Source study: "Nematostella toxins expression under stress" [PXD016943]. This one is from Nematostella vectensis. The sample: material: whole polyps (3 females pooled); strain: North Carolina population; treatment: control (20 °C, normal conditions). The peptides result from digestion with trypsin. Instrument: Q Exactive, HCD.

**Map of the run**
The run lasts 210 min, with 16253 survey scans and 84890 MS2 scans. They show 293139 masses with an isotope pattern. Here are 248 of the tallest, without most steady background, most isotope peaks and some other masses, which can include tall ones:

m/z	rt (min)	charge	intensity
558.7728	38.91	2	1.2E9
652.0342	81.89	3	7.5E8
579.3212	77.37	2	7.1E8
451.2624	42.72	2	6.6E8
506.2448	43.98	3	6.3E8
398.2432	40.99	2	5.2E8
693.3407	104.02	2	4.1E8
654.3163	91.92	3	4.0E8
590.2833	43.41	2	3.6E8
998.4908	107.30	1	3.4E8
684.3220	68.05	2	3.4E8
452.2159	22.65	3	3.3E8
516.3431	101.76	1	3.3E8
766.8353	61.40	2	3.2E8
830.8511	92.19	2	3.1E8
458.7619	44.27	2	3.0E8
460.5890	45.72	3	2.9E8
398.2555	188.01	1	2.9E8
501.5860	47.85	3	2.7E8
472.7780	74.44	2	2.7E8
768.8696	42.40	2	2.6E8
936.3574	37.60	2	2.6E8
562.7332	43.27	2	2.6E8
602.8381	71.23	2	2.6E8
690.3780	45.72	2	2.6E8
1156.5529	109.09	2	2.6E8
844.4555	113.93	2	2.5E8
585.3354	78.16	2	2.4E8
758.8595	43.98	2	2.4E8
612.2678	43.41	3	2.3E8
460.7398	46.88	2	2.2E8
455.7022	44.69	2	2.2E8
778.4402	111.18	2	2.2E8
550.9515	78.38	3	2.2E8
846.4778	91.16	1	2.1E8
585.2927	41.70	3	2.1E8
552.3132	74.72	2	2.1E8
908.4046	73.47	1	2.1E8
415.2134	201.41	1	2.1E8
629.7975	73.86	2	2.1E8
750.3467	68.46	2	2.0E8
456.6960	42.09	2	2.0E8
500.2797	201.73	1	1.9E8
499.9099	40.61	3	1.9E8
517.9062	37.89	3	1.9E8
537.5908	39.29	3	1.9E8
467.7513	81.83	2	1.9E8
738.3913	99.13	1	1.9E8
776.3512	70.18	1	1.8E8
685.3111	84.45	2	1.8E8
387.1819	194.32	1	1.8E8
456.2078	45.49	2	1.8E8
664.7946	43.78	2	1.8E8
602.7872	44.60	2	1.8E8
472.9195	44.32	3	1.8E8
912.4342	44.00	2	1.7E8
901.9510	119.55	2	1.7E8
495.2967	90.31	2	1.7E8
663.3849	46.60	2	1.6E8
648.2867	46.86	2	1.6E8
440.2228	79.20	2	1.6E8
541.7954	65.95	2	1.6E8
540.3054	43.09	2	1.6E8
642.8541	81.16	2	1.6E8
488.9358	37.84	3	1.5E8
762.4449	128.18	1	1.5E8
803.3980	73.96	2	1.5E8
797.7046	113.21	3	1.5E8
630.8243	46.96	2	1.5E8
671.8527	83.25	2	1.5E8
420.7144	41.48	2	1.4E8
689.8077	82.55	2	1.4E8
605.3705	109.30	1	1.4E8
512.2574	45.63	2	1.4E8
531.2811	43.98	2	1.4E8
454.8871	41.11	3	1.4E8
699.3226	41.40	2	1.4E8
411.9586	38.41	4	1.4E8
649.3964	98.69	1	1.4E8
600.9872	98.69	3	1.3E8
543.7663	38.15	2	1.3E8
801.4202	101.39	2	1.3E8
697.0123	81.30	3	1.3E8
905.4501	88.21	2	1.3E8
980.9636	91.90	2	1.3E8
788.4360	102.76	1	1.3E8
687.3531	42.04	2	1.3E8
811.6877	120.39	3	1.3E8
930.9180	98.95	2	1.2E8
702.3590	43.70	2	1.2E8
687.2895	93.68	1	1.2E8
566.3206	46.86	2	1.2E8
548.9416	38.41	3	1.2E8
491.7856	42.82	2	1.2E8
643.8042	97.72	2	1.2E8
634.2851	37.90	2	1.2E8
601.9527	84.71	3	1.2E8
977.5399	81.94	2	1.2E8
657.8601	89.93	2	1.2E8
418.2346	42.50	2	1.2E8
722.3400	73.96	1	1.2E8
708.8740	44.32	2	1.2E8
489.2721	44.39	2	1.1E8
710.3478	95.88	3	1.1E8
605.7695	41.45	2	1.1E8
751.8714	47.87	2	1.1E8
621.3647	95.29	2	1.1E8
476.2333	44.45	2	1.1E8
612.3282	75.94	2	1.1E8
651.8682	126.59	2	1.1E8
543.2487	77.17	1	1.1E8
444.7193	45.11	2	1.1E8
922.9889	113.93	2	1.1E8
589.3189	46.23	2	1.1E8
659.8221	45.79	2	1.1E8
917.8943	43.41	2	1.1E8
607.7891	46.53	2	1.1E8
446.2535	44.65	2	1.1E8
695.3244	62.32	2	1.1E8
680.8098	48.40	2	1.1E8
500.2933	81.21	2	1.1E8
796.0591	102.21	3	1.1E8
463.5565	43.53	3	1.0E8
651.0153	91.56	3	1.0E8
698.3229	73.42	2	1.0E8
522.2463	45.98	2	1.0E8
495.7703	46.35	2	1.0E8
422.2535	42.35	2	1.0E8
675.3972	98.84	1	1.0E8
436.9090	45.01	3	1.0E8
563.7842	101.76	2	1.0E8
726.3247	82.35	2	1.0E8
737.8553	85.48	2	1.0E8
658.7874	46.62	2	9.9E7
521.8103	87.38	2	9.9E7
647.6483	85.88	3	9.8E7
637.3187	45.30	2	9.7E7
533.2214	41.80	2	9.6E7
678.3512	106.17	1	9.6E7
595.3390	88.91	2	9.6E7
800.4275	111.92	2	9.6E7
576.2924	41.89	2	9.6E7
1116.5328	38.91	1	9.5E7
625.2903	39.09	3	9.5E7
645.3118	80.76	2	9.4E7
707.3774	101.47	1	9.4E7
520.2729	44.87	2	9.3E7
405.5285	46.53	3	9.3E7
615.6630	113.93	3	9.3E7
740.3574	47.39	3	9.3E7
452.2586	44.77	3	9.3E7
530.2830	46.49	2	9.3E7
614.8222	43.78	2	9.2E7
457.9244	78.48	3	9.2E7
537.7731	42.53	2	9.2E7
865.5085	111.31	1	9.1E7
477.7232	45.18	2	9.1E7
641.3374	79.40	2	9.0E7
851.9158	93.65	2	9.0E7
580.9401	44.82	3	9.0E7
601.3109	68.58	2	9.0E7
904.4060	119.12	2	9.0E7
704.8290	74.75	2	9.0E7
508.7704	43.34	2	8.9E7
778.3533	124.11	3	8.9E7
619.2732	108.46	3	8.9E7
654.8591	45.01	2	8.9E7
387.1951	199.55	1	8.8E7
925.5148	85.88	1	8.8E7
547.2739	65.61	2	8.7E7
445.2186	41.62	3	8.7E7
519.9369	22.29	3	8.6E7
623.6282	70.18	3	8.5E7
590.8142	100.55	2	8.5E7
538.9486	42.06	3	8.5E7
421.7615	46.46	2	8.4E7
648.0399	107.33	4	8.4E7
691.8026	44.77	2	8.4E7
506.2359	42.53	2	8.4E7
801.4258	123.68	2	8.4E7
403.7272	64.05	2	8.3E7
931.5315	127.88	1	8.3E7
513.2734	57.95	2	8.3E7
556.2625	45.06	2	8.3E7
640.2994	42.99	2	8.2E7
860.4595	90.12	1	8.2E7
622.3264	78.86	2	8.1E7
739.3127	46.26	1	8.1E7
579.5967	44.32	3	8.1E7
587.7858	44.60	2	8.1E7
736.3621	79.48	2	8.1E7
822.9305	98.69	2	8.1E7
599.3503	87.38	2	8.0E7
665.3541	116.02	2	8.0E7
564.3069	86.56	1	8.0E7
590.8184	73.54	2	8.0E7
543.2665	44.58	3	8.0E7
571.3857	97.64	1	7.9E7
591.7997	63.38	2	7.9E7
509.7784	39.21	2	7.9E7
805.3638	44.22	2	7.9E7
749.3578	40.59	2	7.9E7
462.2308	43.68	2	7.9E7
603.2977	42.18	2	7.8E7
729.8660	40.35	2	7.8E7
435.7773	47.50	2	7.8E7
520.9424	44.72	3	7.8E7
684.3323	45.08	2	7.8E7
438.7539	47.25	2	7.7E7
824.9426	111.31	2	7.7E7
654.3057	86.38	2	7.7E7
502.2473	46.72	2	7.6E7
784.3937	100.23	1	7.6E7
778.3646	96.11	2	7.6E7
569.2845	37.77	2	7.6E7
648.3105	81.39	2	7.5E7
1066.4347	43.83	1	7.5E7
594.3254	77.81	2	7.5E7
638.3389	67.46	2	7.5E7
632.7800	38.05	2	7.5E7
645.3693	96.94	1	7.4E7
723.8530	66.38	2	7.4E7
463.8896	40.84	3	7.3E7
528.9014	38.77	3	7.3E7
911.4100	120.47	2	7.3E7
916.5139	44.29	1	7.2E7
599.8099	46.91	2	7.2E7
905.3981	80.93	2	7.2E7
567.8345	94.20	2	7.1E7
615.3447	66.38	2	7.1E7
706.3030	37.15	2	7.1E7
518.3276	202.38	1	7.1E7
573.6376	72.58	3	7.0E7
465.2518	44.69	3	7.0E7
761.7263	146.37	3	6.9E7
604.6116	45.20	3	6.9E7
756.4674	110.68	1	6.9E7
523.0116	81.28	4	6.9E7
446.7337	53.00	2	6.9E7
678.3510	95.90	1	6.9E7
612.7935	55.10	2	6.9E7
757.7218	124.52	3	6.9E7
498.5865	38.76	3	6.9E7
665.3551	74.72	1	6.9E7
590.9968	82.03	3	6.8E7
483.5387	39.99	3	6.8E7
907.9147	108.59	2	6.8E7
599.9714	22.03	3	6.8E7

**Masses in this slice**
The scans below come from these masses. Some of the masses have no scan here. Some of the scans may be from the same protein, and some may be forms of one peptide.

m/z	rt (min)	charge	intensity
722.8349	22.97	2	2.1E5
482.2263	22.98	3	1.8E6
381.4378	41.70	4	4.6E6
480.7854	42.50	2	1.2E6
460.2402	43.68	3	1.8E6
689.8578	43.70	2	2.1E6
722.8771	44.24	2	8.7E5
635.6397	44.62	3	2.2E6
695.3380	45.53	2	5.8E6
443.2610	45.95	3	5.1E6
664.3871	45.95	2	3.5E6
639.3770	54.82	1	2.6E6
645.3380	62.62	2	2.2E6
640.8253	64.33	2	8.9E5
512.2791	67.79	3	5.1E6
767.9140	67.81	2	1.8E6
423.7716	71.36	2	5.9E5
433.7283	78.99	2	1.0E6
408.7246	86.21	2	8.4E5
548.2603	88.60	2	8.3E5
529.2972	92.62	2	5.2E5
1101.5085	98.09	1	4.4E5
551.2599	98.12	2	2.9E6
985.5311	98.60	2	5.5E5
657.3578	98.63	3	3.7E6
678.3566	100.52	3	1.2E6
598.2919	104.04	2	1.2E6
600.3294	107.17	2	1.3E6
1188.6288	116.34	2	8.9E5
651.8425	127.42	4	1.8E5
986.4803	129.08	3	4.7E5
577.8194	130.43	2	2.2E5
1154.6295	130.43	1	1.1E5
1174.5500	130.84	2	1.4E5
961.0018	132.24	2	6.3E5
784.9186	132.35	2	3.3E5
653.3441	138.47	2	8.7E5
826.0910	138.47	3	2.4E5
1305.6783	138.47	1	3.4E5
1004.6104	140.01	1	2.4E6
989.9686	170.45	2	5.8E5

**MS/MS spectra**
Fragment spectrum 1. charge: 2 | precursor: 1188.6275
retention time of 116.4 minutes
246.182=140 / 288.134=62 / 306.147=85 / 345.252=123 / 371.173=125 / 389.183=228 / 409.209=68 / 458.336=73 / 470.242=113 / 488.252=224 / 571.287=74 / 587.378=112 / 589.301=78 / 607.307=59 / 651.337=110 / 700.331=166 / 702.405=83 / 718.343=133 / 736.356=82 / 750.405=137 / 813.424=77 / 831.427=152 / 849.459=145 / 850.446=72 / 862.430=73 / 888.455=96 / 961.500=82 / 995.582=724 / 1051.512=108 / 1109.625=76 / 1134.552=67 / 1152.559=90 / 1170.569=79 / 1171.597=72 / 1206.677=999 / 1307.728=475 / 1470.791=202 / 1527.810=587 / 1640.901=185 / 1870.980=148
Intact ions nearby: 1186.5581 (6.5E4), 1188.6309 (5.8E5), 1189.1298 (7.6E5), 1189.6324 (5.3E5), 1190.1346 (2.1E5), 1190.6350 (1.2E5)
Peak assignments: nothing assigned
Best hit: no reliable match

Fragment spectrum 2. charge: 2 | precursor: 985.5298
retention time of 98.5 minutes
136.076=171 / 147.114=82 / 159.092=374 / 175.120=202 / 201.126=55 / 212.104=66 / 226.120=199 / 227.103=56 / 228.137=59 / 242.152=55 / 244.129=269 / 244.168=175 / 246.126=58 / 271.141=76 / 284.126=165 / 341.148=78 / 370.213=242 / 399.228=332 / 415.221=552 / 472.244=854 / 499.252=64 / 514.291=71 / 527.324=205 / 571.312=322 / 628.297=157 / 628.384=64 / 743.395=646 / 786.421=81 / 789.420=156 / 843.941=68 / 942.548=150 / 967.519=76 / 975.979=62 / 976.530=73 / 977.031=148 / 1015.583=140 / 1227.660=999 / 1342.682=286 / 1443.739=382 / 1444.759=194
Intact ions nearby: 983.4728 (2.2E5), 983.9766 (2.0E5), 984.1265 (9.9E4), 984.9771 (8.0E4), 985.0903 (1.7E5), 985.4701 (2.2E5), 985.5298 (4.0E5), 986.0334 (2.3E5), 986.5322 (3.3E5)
Peak assignments:
175.120,y1
789.420,y7
1015.583,y9
1227.660,y11
1342.682,y12
1443.739,y13
786.421,y14++
843.941,y15++
399.228,b4
527.324,b5
743.395,b7
976.530,precursor-H2O++
977.031,precursor-NH3++
244.129,int DK
415.221,int LTAE
Best hit: LGIDKTDPDLLTAEEIAR (prob. 0.90)

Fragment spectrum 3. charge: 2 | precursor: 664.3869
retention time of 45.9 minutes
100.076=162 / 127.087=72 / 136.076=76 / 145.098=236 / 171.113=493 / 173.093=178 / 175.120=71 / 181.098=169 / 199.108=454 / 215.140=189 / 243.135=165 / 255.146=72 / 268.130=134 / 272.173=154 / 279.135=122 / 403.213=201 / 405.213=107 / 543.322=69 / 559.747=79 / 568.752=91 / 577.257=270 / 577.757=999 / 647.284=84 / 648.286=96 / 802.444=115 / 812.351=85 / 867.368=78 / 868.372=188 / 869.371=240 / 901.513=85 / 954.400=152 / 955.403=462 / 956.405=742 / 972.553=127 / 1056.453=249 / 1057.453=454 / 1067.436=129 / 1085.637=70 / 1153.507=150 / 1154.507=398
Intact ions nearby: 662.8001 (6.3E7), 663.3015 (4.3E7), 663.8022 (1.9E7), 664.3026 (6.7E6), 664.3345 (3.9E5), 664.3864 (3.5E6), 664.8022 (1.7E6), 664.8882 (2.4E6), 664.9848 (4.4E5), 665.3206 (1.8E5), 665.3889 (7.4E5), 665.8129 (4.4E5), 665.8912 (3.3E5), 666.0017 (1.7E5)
Peak assignments:
802.444,y7
901.513,y8
972.553,y9
1085.637,y10
543.322,y10++
243.135,b2
215.140,a2
Best hit: EIIAVNQDKLGK (prob. 0.90)

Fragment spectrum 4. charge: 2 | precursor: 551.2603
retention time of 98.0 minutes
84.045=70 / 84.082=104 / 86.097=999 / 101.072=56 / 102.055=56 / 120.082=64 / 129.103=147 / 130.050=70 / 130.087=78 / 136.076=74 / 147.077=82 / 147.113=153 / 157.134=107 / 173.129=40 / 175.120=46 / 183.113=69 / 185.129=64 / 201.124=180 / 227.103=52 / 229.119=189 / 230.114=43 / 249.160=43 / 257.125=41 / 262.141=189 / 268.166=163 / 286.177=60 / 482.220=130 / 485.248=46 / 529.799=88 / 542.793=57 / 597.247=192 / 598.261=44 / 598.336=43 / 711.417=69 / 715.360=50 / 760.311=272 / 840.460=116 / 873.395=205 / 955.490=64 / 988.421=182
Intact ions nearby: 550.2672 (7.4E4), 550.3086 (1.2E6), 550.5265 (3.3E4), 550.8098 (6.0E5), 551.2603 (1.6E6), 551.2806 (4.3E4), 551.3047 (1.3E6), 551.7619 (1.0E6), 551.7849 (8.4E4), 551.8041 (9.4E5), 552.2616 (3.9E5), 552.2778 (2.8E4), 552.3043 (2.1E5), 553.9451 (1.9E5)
Peak assignments:
175.120,y1
482.220,y3
597.247,y4
760.311,y5
873.395,y6
988.421,y7
229.119,b2
201.124,a2
86.097,L/I immonium
120.082,F immonium
136.076,Y immonium
Best hit: IDLYDC[Carbamidomethyl]FR (prob. 0.99)

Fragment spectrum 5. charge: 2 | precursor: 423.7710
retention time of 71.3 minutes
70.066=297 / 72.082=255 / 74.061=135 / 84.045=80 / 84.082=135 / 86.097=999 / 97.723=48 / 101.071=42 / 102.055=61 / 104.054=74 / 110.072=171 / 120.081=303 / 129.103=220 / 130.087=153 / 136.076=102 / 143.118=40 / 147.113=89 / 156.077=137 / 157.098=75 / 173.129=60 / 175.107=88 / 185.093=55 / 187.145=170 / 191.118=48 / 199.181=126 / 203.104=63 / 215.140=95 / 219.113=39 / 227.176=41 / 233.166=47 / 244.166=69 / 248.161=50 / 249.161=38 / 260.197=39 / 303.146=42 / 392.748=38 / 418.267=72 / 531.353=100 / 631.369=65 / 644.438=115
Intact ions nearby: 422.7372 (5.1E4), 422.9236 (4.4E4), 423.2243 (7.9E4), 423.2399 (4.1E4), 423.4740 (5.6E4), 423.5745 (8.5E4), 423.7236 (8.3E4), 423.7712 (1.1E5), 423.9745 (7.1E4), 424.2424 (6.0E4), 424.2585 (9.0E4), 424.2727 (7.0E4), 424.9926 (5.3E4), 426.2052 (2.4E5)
Peak assignments:
147.113,y1
248.161,y2
418.267,y4
531.353,y5
644.438,y6
203.104,b2
129.103,y1-H2O
130.087,y1-NH3
185.093,b2-H2O
74.061,a1
175.107,a2
84.082,K-NH3 immonium
86.097,L/I immonium
Best hit: TTLLGLTK (prob. 0.99)

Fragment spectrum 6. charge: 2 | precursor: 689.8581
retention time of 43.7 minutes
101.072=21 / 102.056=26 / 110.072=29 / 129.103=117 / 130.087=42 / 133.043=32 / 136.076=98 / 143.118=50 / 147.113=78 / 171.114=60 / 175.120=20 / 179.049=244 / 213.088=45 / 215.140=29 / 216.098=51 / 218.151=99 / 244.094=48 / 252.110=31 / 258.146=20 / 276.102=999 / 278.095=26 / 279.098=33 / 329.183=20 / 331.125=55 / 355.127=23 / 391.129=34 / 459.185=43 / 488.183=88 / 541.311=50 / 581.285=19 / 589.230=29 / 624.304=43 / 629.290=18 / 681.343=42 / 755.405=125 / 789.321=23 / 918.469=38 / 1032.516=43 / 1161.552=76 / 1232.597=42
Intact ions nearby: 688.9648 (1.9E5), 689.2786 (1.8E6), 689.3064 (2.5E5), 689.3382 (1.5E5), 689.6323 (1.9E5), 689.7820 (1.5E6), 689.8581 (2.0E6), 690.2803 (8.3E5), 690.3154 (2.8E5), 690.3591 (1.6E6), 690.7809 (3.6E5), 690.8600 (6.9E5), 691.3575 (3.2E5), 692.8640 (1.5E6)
Peak assignments:
147.113,y1
218.151,y2
624.304,y5
541.311,b5
755.405,b7
918.469,b8
1032.516,b9
1161.552,b10
581.285,b10++
1232.597,b11
129.103,y1-H2O
130.087,y1-NH3
329.183,y3-H2O
681.343,precursor-NH3++
102.056,E immonium
136.076,Y immonium
Best hit: RLVGDVDYNEAK (prob. 0.99)

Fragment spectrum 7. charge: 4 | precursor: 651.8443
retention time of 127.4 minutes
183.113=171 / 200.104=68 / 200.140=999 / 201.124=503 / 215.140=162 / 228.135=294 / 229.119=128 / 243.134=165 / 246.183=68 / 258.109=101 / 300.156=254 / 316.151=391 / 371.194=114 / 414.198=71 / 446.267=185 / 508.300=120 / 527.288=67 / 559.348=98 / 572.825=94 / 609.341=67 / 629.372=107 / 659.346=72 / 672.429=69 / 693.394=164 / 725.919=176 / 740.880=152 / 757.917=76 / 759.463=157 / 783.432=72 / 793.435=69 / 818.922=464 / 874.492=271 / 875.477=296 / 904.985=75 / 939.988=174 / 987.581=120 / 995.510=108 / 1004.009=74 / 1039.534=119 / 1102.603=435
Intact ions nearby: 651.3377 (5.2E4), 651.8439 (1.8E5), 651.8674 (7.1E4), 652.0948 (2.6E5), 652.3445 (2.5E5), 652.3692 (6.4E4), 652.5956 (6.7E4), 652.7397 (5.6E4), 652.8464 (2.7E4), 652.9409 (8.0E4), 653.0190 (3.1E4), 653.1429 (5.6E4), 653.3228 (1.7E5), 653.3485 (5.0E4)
Peak assignments:
446.267,y4
609.341,y5
659.346,y11++
740.880,y12++
818.922,y14++
875.477,y15++
939.988,y16++
1004.009,y17++
1039.534,y18++
228.135,b2
414.198,b4
527.288,b5
995.510,y17-NH3++
200.140,a2
200.104,int AQ
201.124,int DL-CO
215.140,int EI-CO
229.119,int DL
243.134,int EI
258.109,int QE
300.156,int IAD
371.194,int QEI
Best hit: NIADLAQEIGVYSHELELYGNKK (prob. 0.99)

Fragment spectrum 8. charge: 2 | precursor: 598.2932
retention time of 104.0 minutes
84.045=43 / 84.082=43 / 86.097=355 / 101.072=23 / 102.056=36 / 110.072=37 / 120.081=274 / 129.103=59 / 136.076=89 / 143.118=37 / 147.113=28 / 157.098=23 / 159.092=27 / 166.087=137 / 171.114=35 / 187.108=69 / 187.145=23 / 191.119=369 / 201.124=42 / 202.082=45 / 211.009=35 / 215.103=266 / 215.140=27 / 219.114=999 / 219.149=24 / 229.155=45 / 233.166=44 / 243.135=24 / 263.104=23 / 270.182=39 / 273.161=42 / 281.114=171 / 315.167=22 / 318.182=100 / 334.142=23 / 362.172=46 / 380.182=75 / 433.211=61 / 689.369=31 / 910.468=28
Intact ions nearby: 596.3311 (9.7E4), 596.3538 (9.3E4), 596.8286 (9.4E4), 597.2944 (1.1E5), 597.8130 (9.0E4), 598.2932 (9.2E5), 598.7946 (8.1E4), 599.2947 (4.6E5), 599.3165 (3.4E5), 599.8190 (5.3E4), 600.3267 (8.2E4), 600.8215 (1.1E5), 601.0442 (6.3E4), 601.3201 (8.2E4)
Peak assignments: nothing assigned
Best hit: none found

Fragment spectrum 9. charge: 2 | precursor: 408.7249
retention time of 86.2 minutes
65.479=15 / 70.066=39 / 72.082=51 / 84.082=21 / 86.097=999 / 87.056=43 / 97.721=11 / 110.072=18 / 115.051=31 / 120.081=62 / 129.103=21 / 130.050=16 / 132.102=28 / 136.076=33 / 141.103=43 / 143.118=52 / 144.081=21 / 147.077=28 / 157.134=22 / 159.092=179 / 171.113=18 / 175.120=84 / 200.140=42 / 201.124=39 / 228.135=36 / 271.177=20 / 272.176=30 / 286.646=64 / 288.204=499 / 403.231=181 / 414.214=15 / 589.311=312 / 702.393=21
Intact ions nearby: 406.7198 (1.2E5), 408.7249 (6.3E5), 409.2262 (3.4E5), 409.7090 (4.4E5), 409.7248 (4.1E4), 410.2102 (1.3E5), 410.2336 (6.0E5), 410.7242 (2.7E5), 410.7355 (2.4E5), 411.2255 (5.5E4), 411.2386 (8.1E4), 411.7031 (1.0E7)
Peak assignments:
175.120,y1
288.204,y2
403.231,y3
589.311,y4
702.393,y5
115.051,b2
228.135,b3
414.214,b4
271.177,y2-NH3
286.646,y4-NH3++
87.056,a2
200.140,a3
143.118,int GL-CO
171.113,int GL
86.097,L/I immonium
159.092,W immonium
Best hit: GGLWDIR (prob. 0.98)

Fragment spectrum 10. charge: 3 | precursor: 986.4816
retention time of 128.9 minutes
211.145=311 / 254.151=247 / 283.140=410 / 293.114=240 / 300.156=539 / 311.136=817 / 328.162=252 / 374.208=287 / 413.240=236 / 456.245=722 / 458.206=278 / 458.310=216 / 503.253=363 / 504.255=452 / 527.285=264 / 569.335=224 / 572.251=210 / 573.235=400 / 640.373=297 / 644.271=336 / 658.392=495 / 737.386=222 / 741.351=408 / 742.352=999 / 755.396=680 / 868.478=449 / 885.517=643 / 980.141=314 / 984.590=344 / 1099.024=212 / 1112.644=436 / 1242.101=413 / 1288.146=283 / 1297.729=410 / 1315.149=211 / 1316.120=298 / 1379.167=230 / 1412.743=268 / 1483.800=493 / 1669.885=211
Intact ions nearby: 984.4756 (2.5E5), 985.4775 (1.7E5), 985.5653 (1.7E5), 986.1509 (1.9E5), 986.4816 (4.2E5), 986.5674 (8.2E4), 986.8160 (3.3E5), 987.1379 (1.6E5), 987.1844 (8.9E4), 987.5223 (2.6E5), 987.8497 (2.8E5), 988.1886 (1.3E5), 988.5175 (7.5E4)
Peak assignments:
458.310,y4
658.392,y6
885.517,y8
984.590,y9
1112.644,y11
1297.729,y14
1412.743,y15
1483.800,y16
1669.885,y17
1099.024,y21++
1315.149,y25++
1379.167,y27++
328.162,b4
644.271,b12++
569.335,y5-H2O
640.373,y6-H2O
868.478,y8-NH3
311.136,b4-NH3
458.206,b5-NH3
572.251,b6-H2O
573.235,b6-NH3
742.352,b8-H2O
980.141,precursor-H2O+++
300.156,int AVE
413.240,int EAVL
Best hit: QAGAFDAVEC[Carbamidomethyl]THWADGGAGAVNLAEAVLR picked at isotope +1 (prob. 0.90)

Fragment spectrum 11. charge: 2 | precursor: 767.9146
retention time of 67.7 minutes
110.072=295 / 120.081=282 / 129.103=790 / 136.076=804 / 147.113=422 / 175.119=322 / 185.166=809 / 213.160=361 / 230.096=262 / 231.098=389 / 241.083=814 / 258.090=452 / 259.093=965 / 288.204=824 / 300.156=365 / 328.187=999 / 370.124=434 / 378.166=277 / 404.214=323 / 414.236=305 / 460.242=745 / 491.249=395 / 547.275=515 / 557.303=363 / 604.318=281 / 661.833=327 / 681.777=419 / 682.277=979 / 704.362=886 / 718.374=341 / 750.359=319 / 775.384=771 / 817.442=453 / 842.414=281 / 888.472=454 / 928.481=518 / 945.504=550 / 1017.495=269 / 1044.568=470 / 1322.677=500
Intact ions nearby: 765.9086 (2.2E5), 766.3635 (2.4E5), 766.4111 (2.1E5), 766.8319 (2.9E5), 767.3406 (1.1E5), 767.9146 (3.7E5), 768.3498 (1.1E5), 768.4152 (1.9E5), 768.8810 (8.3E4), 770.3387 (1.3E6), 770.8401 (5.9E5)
Peak assignments:
147.113,y1
404.214,y4
704.362,y7
817.442,y8
945.504,y9
1044.568,y10
604.318,y11++
1322.677,y12
661.833,y12++
213.160,b2
328.187,b3
491.249,b4
718.374,b6
888.472,b8
129.103,y1-H2O
928.481,y9-NH3
557.303,b10-H2O++
185.166,a2
378.166,int DYV
414.236,int IGKD
136.076,Y immonium
Best hit: VLDYVQIGKDEGAK (prob. 0.99)

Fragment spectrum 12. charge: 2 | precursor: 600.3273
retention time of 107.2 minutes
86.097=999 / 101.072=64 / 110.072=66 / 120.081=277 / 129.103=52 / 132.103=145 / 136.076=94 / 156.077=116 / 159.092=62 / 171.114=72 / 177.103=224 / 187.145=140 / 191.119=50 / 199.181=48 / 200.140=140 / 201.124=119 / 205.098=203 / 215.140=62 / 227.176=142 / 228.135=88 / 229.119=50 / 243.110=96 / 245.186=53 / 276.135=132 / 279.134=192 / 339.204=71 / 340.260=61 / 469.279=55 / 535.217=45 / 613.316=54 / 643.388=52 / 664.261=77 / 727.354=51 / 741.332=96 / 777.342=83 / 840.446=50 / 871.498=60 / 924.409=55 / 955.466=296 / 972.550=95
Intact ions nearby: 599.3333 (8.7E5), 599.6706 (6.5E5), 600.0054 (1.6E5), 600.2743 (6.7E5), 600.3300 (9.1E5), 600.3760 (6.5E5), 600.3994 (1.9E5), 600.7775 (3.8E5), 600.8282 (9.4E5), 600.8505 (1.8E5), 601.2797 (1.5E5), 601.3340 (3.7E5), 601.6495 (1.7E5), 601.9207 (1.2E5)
Peak assignments:
132.103,y1
245.186,y2
215.140,b2
613.316,b5
727.354,b7
840.446,b8
955.466,b9
227.176,y2-H2O
187.145,a2
171.114,int GI
177.103,int FG-CO
200.140,int IN-CO
201.124,int ID-CO
205.098,int FG
228.135,int IN
229.119,int ID
86.097,L/I immonium
110.072,H immonium
120.081,F immonium
Best hit: TINHFGGIDIL (prob. 0.99)

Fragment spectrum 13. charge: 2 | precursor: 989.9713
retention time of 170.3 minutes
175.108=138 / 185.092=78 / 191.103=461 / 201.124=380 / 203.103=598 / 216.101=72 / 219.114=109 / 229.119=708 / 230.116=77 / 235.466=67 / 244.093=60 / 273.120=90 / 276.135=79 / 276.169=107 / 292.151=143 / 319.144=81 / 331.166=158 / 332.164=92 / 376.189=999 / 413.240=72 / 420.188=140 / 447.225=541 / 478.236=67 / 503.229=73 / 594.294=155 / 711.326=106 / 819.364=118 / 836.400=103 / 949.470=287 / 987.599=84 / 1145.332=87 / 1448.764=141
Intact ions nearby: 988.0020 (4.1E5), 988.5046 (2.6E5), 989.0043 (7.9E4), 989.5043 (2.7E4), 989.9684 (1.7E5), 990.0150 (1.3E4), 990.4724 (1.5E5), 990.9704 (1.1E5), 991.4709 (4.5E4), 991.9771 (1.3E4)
Peak assignments:
191.103,y2
292.151,y3
711.326,y7
229.119,b2
376.189,b3
447.225,b4
594.294,b5
836.400,b7
949.470,b8
478.236,y5-H2O
819.364,b7-NH3
201.124,a2
175.108,int TT-CO
185.092,int TT-H2O
203.103,int TT
219.114,int FA
273.120,int TNG
276.135,int FQ
420.188,int FTNG
Best hit: DLFAFQNLGDFTNGFTTA (prob. 0.99)

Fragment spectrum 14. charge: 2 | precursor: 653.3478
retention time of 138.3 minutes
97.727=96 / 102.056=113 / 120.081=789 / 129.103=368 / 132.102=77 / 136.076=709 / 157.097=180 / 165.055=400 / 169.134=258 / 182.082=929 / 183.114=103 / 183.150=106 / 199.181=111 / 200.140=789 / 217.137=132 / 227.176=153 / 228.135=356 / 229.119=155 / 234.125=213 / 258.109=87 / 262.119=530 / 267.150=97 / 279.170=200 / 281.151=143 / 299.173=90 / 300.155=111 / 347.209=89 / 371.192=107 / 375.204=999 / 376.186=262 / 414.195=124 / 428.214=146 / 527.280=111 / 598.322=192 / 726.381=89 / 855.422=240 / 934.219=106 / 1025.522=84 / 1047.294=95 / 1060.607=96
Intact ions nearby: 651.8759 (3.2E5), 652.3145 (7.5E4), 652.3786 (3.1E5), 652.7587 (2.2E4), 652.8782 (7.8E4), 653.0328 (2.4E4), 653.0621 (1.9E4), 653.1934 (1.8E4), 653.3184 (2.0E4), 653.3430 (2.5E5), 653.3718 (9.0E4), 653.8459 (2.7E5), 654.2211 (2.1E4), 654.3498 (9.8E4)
Compared with scan 7, the neutral mass is about 1298.67 Da lighter. Shared peaks include that scan's b2, b4 and b5.
Peak assignments:
182.082,y1
281.151,y2
228.135,b2
299.173,b3
414.195,b4
527.280,b5
598.322,b6
726.381,b7
855.422,b8
1025.522,b10
200.140,a2
300.155,int IAD
371.192,int QEI
428.214,int DLAQ
102.056,E immonium
136.076,Y immonium
Best hit: NIADLAQEIGVY (prob. 0.90)

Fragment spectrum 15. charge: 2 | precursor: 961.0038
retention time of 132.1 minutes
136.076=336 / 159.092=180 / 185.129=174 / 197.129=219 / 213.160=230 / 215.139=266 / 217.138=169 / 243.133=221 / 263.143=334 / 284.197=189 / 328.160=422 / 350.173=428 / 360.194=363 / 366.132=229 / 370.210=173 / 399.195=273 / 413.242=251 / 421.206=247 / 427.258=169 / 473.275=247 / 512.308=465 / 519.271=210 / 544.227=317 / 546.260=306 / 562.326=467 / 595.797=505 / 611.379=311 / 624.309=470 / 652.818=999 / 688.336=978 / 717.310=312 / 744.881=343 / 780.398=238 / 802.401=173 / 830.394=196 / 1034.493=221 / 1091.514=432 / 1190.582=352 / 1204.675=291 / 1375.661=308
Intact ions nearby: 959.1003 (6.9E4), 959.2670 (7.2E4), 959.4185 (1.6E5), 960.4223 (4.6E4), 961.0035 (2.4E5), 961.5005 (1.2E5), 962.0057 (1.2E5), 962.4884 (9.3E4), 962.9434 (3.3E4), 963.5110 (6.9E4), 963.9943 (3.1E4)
Peak assignments:
263.143,y2
519.271,b5
1034.493,b10
1091.514,b11
546.260,b11++
1190.582,b12
595.797,b12++
624.309,b13++
652.818,b14++
1375.661,b15
688.336,b15++
744.881,b16++
780.398,b17++
185.129,int AL
197.129,int PV
213.160,int VL
284.197,int LAV
Best hit: HGQPVTADDLGVGGALAVLM (prob. 0.99)

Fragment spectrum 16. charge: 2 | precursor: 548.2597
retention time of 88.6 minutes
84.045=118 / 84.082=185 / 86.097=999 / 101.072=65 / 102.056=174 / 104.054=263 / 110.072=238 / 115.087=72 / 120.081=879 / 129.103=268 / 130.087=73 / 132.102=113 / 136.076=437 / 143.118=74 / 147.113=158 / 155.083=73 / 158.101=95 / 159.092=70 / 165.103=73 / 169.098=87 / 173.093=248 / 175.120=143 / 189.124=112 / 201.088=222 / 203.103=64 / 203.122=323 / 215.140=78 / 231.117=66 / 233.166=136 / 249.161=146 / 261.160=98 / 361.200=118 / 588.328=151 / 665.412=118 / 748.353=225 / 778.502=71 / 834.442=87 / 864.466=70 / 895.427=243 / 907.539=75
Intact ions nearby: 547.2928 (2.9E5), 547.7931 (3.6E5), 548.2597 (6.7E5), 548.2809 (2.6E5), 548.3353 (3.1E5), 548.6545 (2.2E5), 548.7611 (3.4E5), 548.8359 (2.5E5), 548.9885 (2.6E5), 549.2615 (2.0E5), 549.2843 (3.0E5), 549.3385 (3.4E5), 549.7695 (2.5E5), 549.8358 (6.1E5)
Peak assignments:
175.120,y1
361.200,y2
588.328,y4
748.353,y5
895.427,y6
201.088,b2
173.093,a2
84.045,E-H2O immonium
86.097,L/I immonium
102.056,E immonium
120.081,F immonium
159.092,W immonium
Best hit: AEFC[Carbamidomethyl]NLWR (prob. 0.99)

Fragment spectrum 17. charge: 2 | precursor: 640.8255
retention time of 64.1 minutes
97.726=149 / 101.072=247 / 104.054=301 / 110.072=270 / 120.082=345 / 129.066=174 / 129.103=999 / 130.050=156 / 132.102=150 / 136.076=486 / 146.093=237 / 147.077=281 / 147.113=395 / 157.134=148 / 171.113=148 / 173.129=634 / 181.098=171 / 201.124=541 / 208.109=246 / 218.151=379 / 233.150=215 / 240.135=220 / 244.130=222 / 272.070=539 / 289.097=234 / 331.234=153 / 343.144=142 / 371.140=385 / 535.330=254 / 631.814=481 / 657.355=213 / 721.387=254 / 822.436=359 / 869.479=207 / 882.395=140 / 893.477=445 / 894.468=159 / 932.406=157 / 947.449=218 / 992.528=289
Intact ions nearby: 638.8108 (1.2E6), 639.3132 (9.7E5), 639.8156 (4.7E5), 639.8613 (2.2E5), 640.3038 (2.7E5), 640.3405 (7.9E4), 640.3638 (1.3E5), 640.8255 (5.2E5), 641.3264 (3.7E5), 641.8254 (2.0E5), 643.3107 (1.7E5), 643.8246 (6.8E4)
Peak assignments:
147.113,y1
218.151,y2
331.234,y3
535.330,y5
721.387,y7
822.436,y8
893.477,y9
289.097,b2
129.103,y1-H2O
201.124,y2-NH3
272.070,b2-NH3
371.140,b3-NH3
932.406,b9-H2O
101.072,a1
631.814,precursor-H2O++
171.113,int VA
244.130,int ATA
120.082,F immonium
Best hit: QC[Carbamidomethyl]VATADGFIAK (prob. 0.99)

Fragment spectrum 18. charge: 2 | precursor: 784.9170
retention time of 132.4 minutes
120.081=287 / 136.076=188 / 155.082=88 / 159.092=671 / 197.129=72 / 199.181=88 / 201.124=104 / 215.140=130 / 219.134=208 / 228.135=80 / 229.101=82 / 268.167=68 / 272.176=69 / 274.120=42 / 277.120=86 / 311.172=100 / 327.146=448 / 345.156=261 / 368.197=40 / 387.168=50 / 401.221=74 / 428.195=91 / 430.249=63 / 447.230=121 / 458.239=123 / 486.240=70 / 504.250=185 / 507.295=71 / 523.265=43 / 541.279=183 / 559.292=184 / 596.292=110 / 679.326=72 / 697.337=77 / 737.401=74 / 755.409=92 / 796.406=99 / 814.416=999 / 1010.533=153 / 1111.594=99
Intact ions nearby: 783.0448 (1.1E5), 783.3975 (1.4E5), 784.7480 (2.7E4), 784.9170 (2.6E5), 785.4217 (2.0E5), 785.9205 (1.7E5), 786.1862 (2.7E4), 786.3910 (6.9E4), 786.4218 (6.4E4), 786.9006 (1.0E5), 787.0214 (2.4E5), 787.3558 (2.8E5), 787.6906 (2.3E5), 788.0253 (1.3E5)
Peak assignments:
219.134,y2
447.230,y4
504.250,y5
814.416,y9
1010.533,y11
1111.594,y12
345.156,b3
458.239,b4
559.292,b5
755.409,b7
201.124,y2-H2O
486.240,y5-H2O
796.406,y9-H2O
327.146,b3-H2O
541.279,b5-H2O
737.401,b7-H2O
430.249,a4
155.082,int PG
197.129,int PV
215.140,int IT
229.101,int PM
274.120,int SW
311.172,int VPGG
368.197,int PGGVG
387.168,int GPMT
401.221,int WIT
507.295,int PVPGGV
159.092,W immonium
Best hit: ASWITPVPGGVGPMTV (prob. 0.90)

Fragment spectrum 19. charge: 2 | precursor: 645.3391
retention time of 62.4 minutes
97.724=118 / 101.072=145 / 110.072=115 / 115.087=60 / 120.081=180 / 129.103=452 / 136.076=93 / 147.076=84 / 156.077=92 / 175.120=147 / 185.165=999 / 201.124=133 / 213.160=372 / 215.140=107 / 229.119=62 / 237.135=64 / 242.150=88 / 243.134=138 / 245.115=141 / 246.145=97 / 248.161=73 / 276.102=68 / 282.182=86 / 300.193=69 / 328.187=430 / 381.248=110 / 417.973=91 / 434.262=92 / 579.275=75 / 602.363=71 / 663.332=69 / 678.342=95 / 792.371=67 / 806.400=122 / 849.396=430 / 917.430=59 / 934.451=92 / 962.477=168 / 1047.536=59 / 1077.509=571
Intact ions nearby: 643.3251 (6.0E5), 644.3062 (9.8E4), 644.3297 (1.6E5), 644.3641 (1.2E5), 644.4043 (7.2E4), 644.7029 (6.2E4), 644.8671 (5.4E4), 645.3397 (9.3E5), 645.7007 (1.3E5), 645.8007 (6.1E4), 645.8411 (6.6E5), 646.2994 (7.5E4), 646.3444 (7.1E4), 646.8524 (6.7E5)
Peak assignments:
248.161,y2
434.262,y4
663.332,y6
792.371,y7
849.396,y8
962.477,y9
1077.509,y10
213.160,b2
328.187,b3
129.103,y1-H2O
185.165,a2
300.193,a3
201.124,int VT
229.119,int DL
Best hit: LVDLGENDSVTK (prob. 0.99)

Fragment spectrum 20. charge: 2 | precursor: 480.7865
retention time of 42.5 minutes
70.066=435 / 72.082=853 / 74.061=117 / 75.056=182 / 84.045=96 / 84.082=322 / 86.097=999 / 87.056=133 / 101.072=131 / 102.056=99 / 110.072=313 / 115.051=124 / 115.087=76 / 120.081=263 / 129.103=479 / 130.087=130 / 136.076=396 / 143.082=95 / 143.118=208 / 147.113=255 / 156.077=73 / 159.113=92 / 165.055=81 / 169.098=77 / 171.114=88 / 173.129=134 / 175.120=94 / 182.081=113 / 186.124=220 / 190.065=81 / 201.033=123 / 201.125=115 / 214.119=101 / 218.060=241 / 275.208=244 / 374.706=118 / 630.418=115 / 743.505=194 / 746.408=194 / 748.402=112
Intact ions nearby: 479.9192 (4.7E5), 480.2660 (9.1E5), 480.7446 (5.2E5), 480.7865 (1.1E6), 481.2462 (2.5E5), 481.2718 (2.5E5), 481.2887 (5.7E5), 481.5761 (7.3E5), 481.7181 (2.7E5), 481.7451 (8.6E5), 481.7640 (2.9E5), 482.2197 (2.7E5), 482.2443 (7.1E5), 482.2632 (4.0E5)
Peak assignments:
147.113,y1
275.208,y2
630.418,y5
743.505,y6
218.060,b2
129.103,y1-H2O
130.087,y1-NH3
190.065,a2
84.045,E-H2O immonium
84.082,K-NH3 immonium
86.097,L/I immonium
102.056,E immonium
Best hit: GC[Carbamidomethyl]LELIKK (prob. 0.99)

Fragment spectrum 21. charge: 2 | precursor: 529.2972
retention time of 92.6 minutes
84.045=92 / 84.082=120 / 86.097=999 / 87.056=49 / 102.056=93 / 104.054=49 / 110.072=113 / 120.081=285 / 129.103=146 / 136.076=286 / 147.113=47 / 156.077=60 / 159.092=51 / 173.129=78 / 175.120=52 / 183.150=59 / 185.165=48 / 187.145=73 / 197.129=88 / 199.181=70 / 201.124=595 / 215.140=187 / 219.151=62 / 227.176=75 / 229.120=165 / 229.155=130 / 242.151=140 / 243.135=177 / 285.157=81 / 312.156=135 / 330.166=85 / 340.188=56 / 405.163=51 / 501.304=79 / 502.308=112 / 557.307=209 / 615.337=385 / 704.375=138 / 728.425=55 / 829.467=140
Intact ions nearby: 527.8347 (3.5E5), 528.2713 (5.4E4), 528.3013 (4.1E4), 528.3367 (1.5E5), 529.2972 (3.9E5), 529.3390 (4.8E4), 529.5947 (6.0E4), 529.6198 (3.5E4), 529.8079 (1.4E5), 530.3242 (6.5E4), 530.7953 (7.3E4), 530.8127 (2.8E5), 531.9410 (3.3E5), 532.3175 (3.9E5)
Peak assignments:
147.113,y1
615.337,y5
728.425,y6
829.467,y7
229.120,b2
330.166,b3
129.103,y1-H2O
312.156,b3-H2O
201.124,a2
187.145,int LT-CO
197.129,int LT-H2O
215.140,int LT
243.135,int IE
340.188,int PIE
84.045,E-H2O immonium
84.082,K-NH3 immonium
86.097,L/I immonium
102.056,E immonium
Best hit: DLTLPIEEK (prob. 0.98)

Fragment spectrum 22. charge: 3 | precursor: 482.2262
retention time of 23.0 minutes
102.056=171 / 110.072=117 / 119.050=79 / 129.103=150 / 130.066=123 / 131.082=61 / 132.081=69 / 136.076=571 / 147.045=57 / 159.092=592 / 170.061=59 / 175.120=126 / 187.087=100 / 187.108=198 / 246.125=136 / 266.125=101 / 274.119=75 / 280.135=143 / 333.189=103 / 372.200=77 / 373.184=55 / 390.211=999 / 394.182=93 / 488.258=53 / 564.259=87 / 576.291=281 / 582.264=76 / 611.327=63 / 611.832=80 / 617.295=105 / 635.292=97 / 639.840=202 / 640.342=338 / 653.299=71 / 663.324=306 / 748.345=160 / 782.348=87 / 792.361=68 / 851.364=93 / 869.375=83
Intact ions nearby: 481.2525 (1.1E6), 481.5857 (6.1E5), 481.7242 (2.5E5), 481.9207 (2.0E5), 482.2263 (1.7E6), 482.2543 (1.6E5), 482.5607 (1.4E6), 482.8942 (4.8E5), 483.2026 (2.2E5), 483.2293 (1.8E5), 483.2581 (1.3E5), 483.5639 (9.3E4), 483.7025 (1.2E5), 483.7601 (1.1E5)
Peak assignments:
175.120,y1
582.264,y4
653.299,y5
782.348,y6
663.324,b5
792.361,b6
564.259,y4-H2O
635.292,y5-H2O
102.056,E immonium
136.076,Y immonium
159.092,W immonium
Best hit: LYAWEEAFMER (prob. 0.90)

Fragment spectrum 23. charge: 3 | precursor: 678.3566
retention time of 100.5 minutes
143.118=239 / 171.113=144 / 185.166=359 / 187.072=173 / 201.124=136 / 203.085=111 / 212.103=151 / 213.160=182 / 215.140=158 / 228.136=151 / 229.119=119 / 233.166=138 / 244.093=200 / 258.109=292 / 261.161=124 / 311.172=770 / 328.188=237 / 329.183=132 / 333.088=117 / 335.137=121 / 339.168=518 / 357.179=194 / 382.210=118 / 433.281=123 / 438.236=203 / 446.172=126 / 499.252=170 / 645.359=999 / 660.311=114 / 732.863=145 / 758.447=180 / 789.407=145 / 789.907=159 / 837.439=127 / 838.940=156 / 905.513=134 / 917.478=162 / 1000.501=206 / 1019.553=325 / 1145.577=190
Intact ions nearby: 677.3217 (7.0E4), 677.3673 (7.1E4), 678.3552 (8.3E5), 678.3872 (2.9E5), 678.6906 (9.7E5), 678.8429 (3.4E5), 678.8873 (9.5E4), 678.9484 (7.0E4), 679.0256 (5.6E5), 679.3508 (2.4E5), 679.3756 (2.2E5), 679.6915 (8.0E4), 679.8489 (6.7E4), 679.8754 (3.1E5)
Peak assignments:
433.281,y4
645.359,y6
758.447,y7
905.513,y8
1019.553,y9
732.863,y13++
789.407,y14++
838.940,y15++
187.072,b2
258.109,b3
357.179,b4
339.168,b4-H2O
438.236,b5-H2O
329.183,a4
143.118,int AV-CO
171.113,int AV
185.166,int VI-CO
201.124,int ID-CO
213.160,int VI
228.136,int IN
229.119,int ID
233.166,int FI-CO
261.161,int FI
328.188,int VID
333.088,int DC[Carbamidomethyl]G
446.172,int IDC[Carbamidomethyl]G
499.252,int PDASK
789.907,y14++ isotope
Best hit: EGAVVIDC[Carbamidomethyl]GINFIPDASKK (prob. 0.99)

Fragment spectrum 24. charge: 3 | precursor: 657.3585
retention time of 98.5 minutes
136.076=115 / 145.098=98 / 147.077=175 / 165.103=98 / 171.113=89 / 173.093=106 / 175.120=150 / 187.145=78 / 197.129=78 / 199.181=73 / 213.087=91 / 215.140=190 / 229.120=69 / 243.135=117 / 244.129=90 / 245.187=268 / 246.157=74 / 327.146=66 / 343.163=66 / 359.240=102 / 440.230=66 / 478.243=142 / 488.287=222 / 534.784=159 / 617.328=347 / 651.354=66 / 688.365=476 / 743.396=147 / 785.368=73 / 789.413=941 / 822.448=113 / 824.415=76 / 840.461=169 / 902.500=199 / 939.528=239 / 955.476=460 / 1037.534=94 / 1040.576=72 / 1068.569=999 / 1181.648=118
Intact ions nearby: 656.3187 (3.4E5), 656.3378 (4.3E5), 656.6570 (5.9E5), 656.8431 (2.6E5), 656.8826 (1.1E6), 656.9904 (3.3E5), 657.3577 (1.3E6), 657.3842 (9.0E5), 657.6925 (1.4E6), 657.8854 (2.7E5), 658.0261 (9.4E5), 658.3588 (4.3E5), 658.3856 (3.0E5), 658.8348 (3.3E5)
The same neutral mass as scan 2, at another charge and at about the same time. Recurring here: that scan's b7, y1 and y7.
Peak assignments:
175.120,y1
246.157,y2
359.240,y3
488.287,y4
617.328,y5
688.365,y6
789.413,y7
902.500,y8
171.113,b2
743.396,b7
955.476,b9
478.243,b9++
1068.569,b10
534.784,b10++
1181.648,b11
651.354,precursor-H2O+++
145.098,int TA-CO
173.093,int TA
187.145,int LT-CO
197.129,int LT-H2O
213.087,int DP
215.140,int LT
229.120,int ID
243.135,int EI
244.129,int DK
Best hit: LGIDKTDPDLLTAEEIAR (prob. 0.99)

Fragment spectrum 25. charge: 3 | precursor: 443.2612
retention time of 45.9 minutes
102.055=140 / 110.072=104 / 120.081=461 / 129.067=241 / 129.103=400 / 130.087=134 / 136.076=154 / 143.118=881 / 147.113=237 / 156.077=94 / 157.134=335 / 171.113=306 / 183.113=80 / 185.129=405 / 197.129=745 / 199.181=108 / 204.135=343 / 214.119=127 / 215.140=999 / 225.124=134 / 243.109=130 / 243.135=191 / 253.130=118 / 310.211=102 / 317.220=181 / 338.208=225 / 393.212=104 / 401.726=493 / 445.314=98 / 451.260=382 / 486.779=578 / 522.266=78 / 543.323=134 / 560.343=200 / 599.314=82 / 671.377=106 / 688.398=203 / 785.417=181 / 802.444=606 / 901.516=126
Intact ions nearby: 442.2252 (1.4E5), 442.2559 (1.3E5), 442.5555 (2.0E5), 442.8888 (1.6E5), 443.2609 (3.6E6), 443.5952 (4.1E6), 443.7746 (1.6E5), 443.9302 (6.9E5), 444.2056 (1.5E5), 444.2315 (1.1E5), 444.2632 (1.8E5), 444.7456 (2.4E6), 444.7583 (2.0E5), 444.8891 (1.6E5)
Same neutral mass as scan 3, in a different charge state and at about the same time. Shared peaks include scan 3's b2, y7, y8 and y10++.
Peak assignments:
147.113,y1
204.135,y2
317.220,y3
445.314,y4
560.343,y5
688.398,y6
802.444,y7
401.726,y7++
901.516,y8
451.260,y8++
486.779,y9++
543.323,y10++
243.135,b2
129.103,y1-H2O
130.087,y1-NH3
671.377,y6-NH3
785.417,y7-NH3
393.212,y7-NH3++
225.124,b2-H2O
338.208,b3-H2O
102.055,a1
215.140,a2
143.118,int AV-CO
157.134,int IA-CO
171.113,int AV
185.129,int IA
214.119,int VN
243.109,int NQ
Best hit: EIIAVNQDKLGK (prob. 0.99)

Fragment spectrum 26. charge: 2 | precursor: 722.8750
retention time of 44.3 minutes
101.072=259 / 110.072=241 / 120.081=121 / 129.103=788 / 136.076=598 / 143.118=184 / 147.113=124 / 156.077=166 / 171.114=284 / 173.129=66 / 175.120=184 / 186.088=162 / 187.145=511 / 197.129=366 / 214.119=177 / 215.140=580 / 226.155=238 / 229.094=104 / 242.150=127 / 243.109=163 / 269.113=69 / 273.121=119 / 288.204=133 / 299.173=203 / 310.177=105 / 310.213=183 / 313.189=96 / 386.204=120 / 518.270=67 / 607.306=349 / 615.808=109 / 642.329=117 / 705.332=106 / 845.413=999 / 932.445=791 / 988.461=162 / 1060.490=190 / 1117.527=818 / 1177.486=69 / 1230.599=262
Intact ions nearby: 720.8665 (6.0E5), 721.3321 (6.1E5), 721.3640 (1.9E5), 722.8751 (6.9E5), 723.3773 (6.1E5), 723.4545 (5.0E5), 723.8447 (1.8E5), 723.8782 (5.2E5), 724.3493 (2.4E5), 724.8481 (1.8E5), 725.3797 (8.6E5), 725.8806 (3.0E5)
Peak assignments:
518.270,y4
845.413,y7
932.445,y8
1117.527,y10
1230.599,y11
615.808,y11++
215.140,b2
197.129,b2-H2O
310.213,b3-H2O
187.145,a2
143.118,int IG-CO
171.114,int IG
186.088,int GQ
243.109,int QN
273.121,int GQS
299.173,int IGQ
386.204,int IGQS
101.072,Q immonium
Best hit: ITIGQSPTEQNRT (prob. 0.99)

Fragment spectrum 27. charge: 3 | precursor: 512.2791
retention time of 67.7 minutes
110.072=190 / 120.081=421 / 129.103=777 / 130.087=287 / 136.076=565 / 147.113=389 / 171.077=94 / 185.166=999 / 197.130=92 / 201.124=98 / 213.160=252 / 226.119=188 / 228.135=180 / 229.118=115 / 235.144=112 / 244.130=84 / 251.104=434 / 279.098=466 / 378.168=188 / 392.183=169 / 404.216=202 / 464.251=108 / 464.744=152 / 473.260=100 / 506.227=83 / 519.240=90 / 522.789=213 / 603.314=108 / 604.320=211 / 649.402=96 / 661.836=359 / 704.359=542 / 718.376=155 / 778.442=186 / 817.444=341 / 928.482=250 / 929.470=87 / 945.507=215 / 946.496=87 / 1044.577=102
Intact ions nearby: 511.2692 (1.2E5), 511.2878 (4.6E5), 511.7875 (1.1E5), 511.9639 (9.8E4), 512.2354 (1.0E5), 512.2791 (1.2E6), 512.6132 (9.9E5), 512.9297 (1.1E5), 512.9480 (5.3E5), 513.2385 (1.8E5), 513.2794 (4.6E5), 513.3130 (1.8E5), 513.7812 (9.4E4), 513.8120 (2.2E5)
Same neutral mass as scan 11, at another charge and at about the same time. Recurring here: scan 11's y1, y4, y7, y8, y9, y10, y11++ and y12++.
Peak assignments:
147.113,y1
404.216,y4
519.240,y5
704.359,y7
817.444,y8
945.507,y9
473.260,y9++
1044.577,y10
522.789,y10++
604.320,y11++
661.836,y12++
213.160,b2
718.376,b6
129.103,y1-H2O
130.087,y1-NH3
201.124,y2-NH3
928.482,y9-NH3
464.251,y9-H2O++
464.744,y9-NH3++
185.166,a2
228.135,int VQ
229.118,int LD
244.130,int KD
251.104,int DY-CO
279.098,int DY
378.168,int DYV
392.183,int LDY
506.227,int DYVQ
136.076,Y immonium
Best hit: VLDYVQIGKDEGAK (prob. 0.99)

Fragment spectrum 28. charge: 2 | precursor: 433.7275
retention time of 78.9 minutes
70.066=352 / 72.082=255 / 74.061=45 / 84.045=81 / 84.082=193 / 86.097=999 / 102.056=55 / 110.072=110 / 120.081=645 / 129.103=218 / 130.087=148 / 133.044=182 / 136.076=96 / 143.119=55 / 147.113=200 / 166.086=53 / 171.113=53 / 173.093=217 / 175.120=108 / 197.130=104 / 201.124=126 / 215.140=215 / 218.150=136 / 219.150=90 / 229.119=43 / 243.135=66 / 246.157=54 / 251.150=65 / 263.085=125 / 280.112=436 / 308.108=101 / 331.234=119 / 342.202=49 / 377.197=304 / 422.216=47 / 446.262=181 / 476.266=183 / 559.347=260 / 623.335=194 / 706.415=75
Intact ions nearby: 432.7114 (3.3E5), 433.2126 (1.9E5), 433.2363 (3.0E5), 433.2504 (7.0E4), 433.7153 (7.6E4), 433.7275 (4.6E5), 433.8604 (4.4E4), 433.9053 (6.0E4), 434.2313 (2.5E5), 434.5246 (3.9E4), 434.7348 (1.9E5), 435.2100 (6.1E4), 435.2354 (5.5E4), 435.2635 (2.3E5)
Peak assignments:
147.113,y1
218.150,y2
331.234,y3
446.262,y4
559.347,y5
706.415,y6
308.108,b2
129.103,y1-H2O
130.087,y1-NH3
201.124,y2-NH3
133.044,a1
280.112,a2
229.119,int ID
342.202,int IDL
84.082,K-NH3 immonium
86.097,L/I immonium
120.081,F immonium
Best hit: C[Carbamidomethyl]FIDLAK (prob. 0.99)

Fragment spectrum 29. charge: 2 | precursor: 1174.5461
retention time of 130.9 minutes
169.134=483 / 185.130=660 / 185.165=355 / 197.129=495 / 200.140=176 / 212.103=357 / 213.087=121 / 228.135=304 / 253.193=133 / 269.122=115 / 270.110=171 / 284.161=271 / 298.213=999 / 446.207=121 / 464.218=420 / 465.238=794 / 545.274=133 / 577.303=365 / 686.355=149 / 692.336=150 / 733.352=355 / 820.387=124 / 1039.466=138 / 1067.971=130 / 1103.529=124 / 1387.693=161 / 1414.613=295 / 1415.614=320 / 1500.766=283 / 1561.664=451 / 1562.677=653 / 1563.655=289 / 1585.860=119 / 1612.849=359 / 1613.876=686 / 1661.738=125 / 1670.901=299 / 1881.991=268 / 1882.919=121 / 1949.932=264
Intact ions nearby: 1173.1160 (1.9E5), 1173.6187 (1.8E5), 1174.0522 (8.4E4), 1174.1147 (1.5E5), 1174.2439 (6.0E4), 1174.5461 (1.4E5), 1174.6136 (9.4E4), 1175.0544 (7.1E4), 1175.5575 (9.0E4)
Peak assignments:
464.218,y4
577.303,y5
692.336,y6
820.387,y8
1414.613,y13
1561.664,y14
686.355,b7
446.207,y4-H2O
185.165,a2
1415.614,y13 isotope
1562.677,y14 isotope
Best hit: LVGPDGFVFTEC[Carbamidomethyl]GFGADIGMEK picked at isotope +2 (prob. 0.90)

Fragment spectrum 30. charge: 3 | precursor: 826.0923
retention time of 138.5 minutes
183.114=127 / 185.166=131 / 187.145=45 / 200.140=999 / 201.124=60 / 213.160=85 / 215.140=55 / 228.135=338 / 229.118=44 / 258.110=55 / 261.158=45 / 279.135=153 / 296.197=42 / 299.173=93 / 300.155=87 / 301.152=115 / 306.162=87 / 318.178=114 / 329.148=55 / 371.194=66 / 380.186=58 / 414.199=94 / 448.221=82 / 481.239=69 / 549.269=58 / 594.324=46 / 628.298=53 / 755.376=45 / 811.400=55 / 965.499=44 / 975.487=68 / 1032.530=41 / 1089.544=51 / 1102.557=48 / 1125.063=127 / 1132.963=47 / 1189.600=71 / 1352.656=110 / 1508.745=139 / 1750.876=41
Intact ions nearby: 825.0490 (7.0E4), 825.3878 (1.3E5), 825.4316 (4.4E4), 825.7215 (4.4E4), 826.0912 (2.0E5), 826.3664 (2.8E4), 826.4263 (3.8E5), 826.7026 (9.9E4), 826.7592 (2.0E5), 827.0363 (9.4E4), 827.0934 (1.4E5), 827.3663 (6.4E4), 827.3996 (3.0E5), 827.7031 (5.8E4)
Against scan 7, this peptide measures about 128.09 Da lighter. Shared peaks include that scan's b2 and b4. Moved by the same mass, divided by the ion's charge: that scan's y4 to 318.178 (y3 here), y5 to 481.239 (y4 here), y18++ to 975.487 (y17++ here).
Peak assignments:
261.158,y2
318.178,y3
481.239,y4
594.324,y5
965.499,y8
1102.557,y9
1189.600,y10
1352.656,y11
1508.745,y13
1750.876,y15
975.487,y17++
1089.544,y19++
1125.063,y20++
228.135,b2
299.173,b3
414.199,b4
301.152,y3-NH3
200.140,a2
201.124,int DL-CO
229.118,int DL
258.110,int QE
300.155,int IAD
329.148,int AQE
371.194,int QEI
448.221,int LYGN
Best hit: NIADLAQEIGVYSHELELYGNK (prob. 0.99)

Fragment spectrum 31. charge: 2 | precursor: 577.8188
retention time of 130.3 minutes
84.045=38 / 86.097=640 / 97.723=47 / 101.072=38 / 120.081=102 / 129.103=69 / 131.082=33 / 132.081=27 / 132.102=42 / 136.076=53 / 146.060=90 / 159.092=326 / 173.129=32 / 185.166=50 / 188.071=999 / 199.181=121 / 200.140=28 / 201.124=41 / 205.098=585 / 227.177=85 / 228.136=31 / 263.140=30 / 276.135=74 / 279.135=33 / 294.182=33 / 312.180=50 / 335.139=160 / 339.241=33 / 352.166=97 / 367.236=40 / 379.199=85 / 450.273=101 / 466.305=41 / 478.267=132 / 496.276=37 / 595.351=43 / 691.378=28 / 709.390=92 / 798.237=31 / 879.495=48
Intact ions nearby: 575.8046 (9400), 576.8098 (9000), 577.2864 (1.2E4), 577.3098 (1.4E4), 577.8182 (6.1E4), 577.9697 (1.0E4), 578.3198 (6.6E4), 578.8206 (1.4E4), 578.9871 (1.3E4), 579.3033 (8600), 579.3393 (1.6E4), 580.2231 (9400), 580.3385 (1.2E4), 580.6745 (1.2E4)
Peak assignments:
205.098,y1
276.135,y2
496.276,b5
595.351,b6
709.390,b8
879.495,b10
379.199,b4-H2O
478.267,b5-H2O
691.378,b8-H2O
228.136,int GGI
367.236,int PLGV
466.305,int PLGVV
84.045,E-H2O immonium
86.097,L/I immonium
159.092,W immonium
Best hit: EPLGVVGGIGAW (prob. 0.90)

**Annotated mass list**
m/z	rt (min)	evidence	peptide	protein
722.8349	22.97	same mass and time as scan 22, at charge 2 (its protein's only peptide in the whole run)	LYAWEEAFMER	Multidrug resistance-associated protein 1-like (A7SRM9) (rests on one peptide)
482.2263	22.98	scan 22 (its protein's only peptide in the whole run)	LYAWEEAFMER	Multidrug resistance-associated protein 1-like (A7SRM9) (rests on one peptide)
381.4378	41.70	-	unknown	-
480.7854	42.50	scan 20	GC[Carbamidomethyl]LELIKK	C-1-tetrahydrofolate synthase, cytoplasmic (A7RG51)
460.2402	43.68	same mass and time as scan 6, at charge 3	RLVGDVDYNEAK	C-1-tetrahydrofolate synthase, cytoplasmic (A7RG51)
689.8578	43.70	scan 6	RLVGDVDYNEAK	C-1-tetrahydrofolate synthase, cytoplasmic (A7RG51)
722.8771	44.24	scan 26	ITIGQSPTEQNRT	C-1-tetrahydrofolate synthase, cytoplasmic (A7RG51)
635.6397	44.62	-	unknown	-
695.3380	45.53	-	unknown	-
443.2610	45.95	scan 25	EIIAVNQDKLGK	alpha-galactosidase (A7T0R0)
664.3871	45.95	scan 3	EIIAVNQDKLGK	alpha-galactosidase (A7T0R0)
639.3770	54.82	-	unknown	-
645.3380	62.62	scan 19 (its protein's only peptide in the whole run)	LVDLGENDSVTK	Uncharacterized protein (A7RUK0) (rests on one peptide)
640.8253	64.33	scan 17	QC[Carbamidomethyl]VATADGFIAK	Uncharacterized protein (A7SIT4)
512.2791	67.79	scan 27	VLDYVQIGKDEGAK	Aldehyde dehydrogenase domain-containing protein (A7SPJ4)
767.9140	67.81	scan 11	VLDYVQIGKDEGAK	Aldehyde dehydrogenase domain-containing protein (A7SPJ4)
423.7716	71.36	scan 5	TTLLGLTK	Dehydrogenase/reductase SDR family member 4 (A7STD1)
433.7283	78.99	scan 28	C[Carbamidomethyl]FIDLAK	Uncharacterized protein (A7SIT4)
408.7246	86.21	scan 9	GGLWDIR	C-1-tetrahydrofolate synthase, cytoplasmic (A7RG51)
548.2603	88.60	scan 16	AEFC[Carbamidomethyl]NLWR	alpha-galactosidase (A7T0R0)
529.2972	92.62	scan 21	DLTLPIEEK	C-1-tetrahydrofolate synthase, cytoplasmic (A7RG51)
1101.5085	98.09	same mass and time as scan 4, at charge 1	IDLYDC[Carbamidomethyl]FR	Uncharacterized protein (A7SIT4)
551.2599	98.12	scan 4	IDLYDC[Carbamidomethyl]FR	Uncharacterized protein (A7SIT4)
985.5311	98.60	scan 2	LGIDKTDPDLLTAEEIAR	C-1-tetrahydrofolate synthase, cytoplasmic (A7RG51)
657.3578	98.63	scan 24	LGIDKTDPDLLTAEEIAR	C-1-tetrahydrofolate synthase, cytoplasmic (A7RG51)
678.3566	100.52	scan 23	EGAVVIDC[Carbamidomethyl]GINFIPDASKK	C-1-tetrahydrofolate synthase, cytoplasmic (A7RG51)
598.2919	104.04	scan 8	unknown	-
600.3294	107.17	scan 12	TINHFGGIDIL	Dehydrogenase/reductase SDR family member 4 (A7STD1)
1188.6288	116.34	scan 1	unknown	-
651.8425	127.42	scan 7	NIADLAQEIGVYSHELELYGNKK	C-1-tetrahydrofolate synthase, cytoplasmic (A7RG51)
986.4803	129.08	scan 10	QAGAFDAVEC[Carbamidomethyl]THWADGGAGAVNLAEAVLR picked at isotope +1	C-1-tetrahydrofolate synthase, cytoplasmic (A7RG51)
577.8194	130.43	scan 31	EPLGVVGGIGAW	Aldehyde dehydrogenase domain-containing protein (A7SPJ4)
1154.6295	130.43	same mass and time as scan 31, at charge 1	EPLGVVGGIGAW	Aldehyde dehydrogenase domain-containing protein (A7SPJ4)
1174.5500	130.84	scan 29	LVGPDGFVFTEC[Carbamidomethyl]GFGADIGMEK picked at isotope +2	C-1-tetrahydrofolate synthase, cytoplasmic (A7RG51)
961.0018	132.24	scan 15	HGQPVTADDLGVGGALAVLM	C-1-tetrahydrofolate synthase, cytoplasmic (A7RG51)
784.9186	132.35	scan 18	ASWITPVPGGVGPMTV	C-1-tetrahydrofolate synthase, cytoplasmic (A7RG51)
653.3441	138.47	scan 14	NIADLAQEIGVY	C-1-tetrahydrofolate synthase, cytoplasmic (A7RG51)
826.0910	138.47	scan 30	NIADLAQEIGVYSHELELYGNK	C-1-tetrahydrofolate synthase, cytoplasmic (A7RG51)
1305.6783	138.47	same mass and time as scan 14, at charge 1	NIADLAQEIGVY	C-1-tetrahydrofolate synthase, cytoplasmic (A7RG51)
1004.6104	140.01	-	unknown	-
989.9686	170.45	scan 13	DLFAFQNLGDFTNGFTTA	alpha-galactosidase (A7T0R0)

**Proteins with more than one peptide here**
- Scans 2, 6, 7, 9, 10, 14, 15, 18, 20, 21, 23, 24, 26, 29 and 30: 14 peptides of C-1-tetrahydrofolate synthase, cytoplasmic (NEMVEDRAFT_v1g158170, A7RG51). These scans cover residues 152-159, 230-248, 252-263, 266-281, 301-307, 331-353, 501-518, 545-557, 597-616, 659-680, 778-806 and 819-827 of its 937 residues.
- Scans 3, 13, 16 and 25: 3 peptides of alpha-galactosidase (NEMVEDRAFT_v1g220553, A7T0R0). These scans cover residues 7-14, 90-101 and 156-173 of its 190 residues.
- Scans 4, 17 and 28: 3 peptides of Uncharacterized protein (NEMVEDRAFT_v1g245535, A7SIT4). These scans cover residues 125-136, 175-182 and 333-339 of its 347 residues.
- Scans 5 and 12: 2 peptides of Dehydrogenase/reductase SDR family member 4 (NEMVEDRAFT_v1g130952, A7STD1). These scans cover residues 84-94 and 168-175 of its 259 residues.
- Scans 11, 27 and 31: 2 peptides of Aldehyde dehydrogenase domain-containing protein (NEMVEDRAFT_v1g192075, A7SPJ4). These scans cover residues 117-128 and 311-324 of its 465 residues.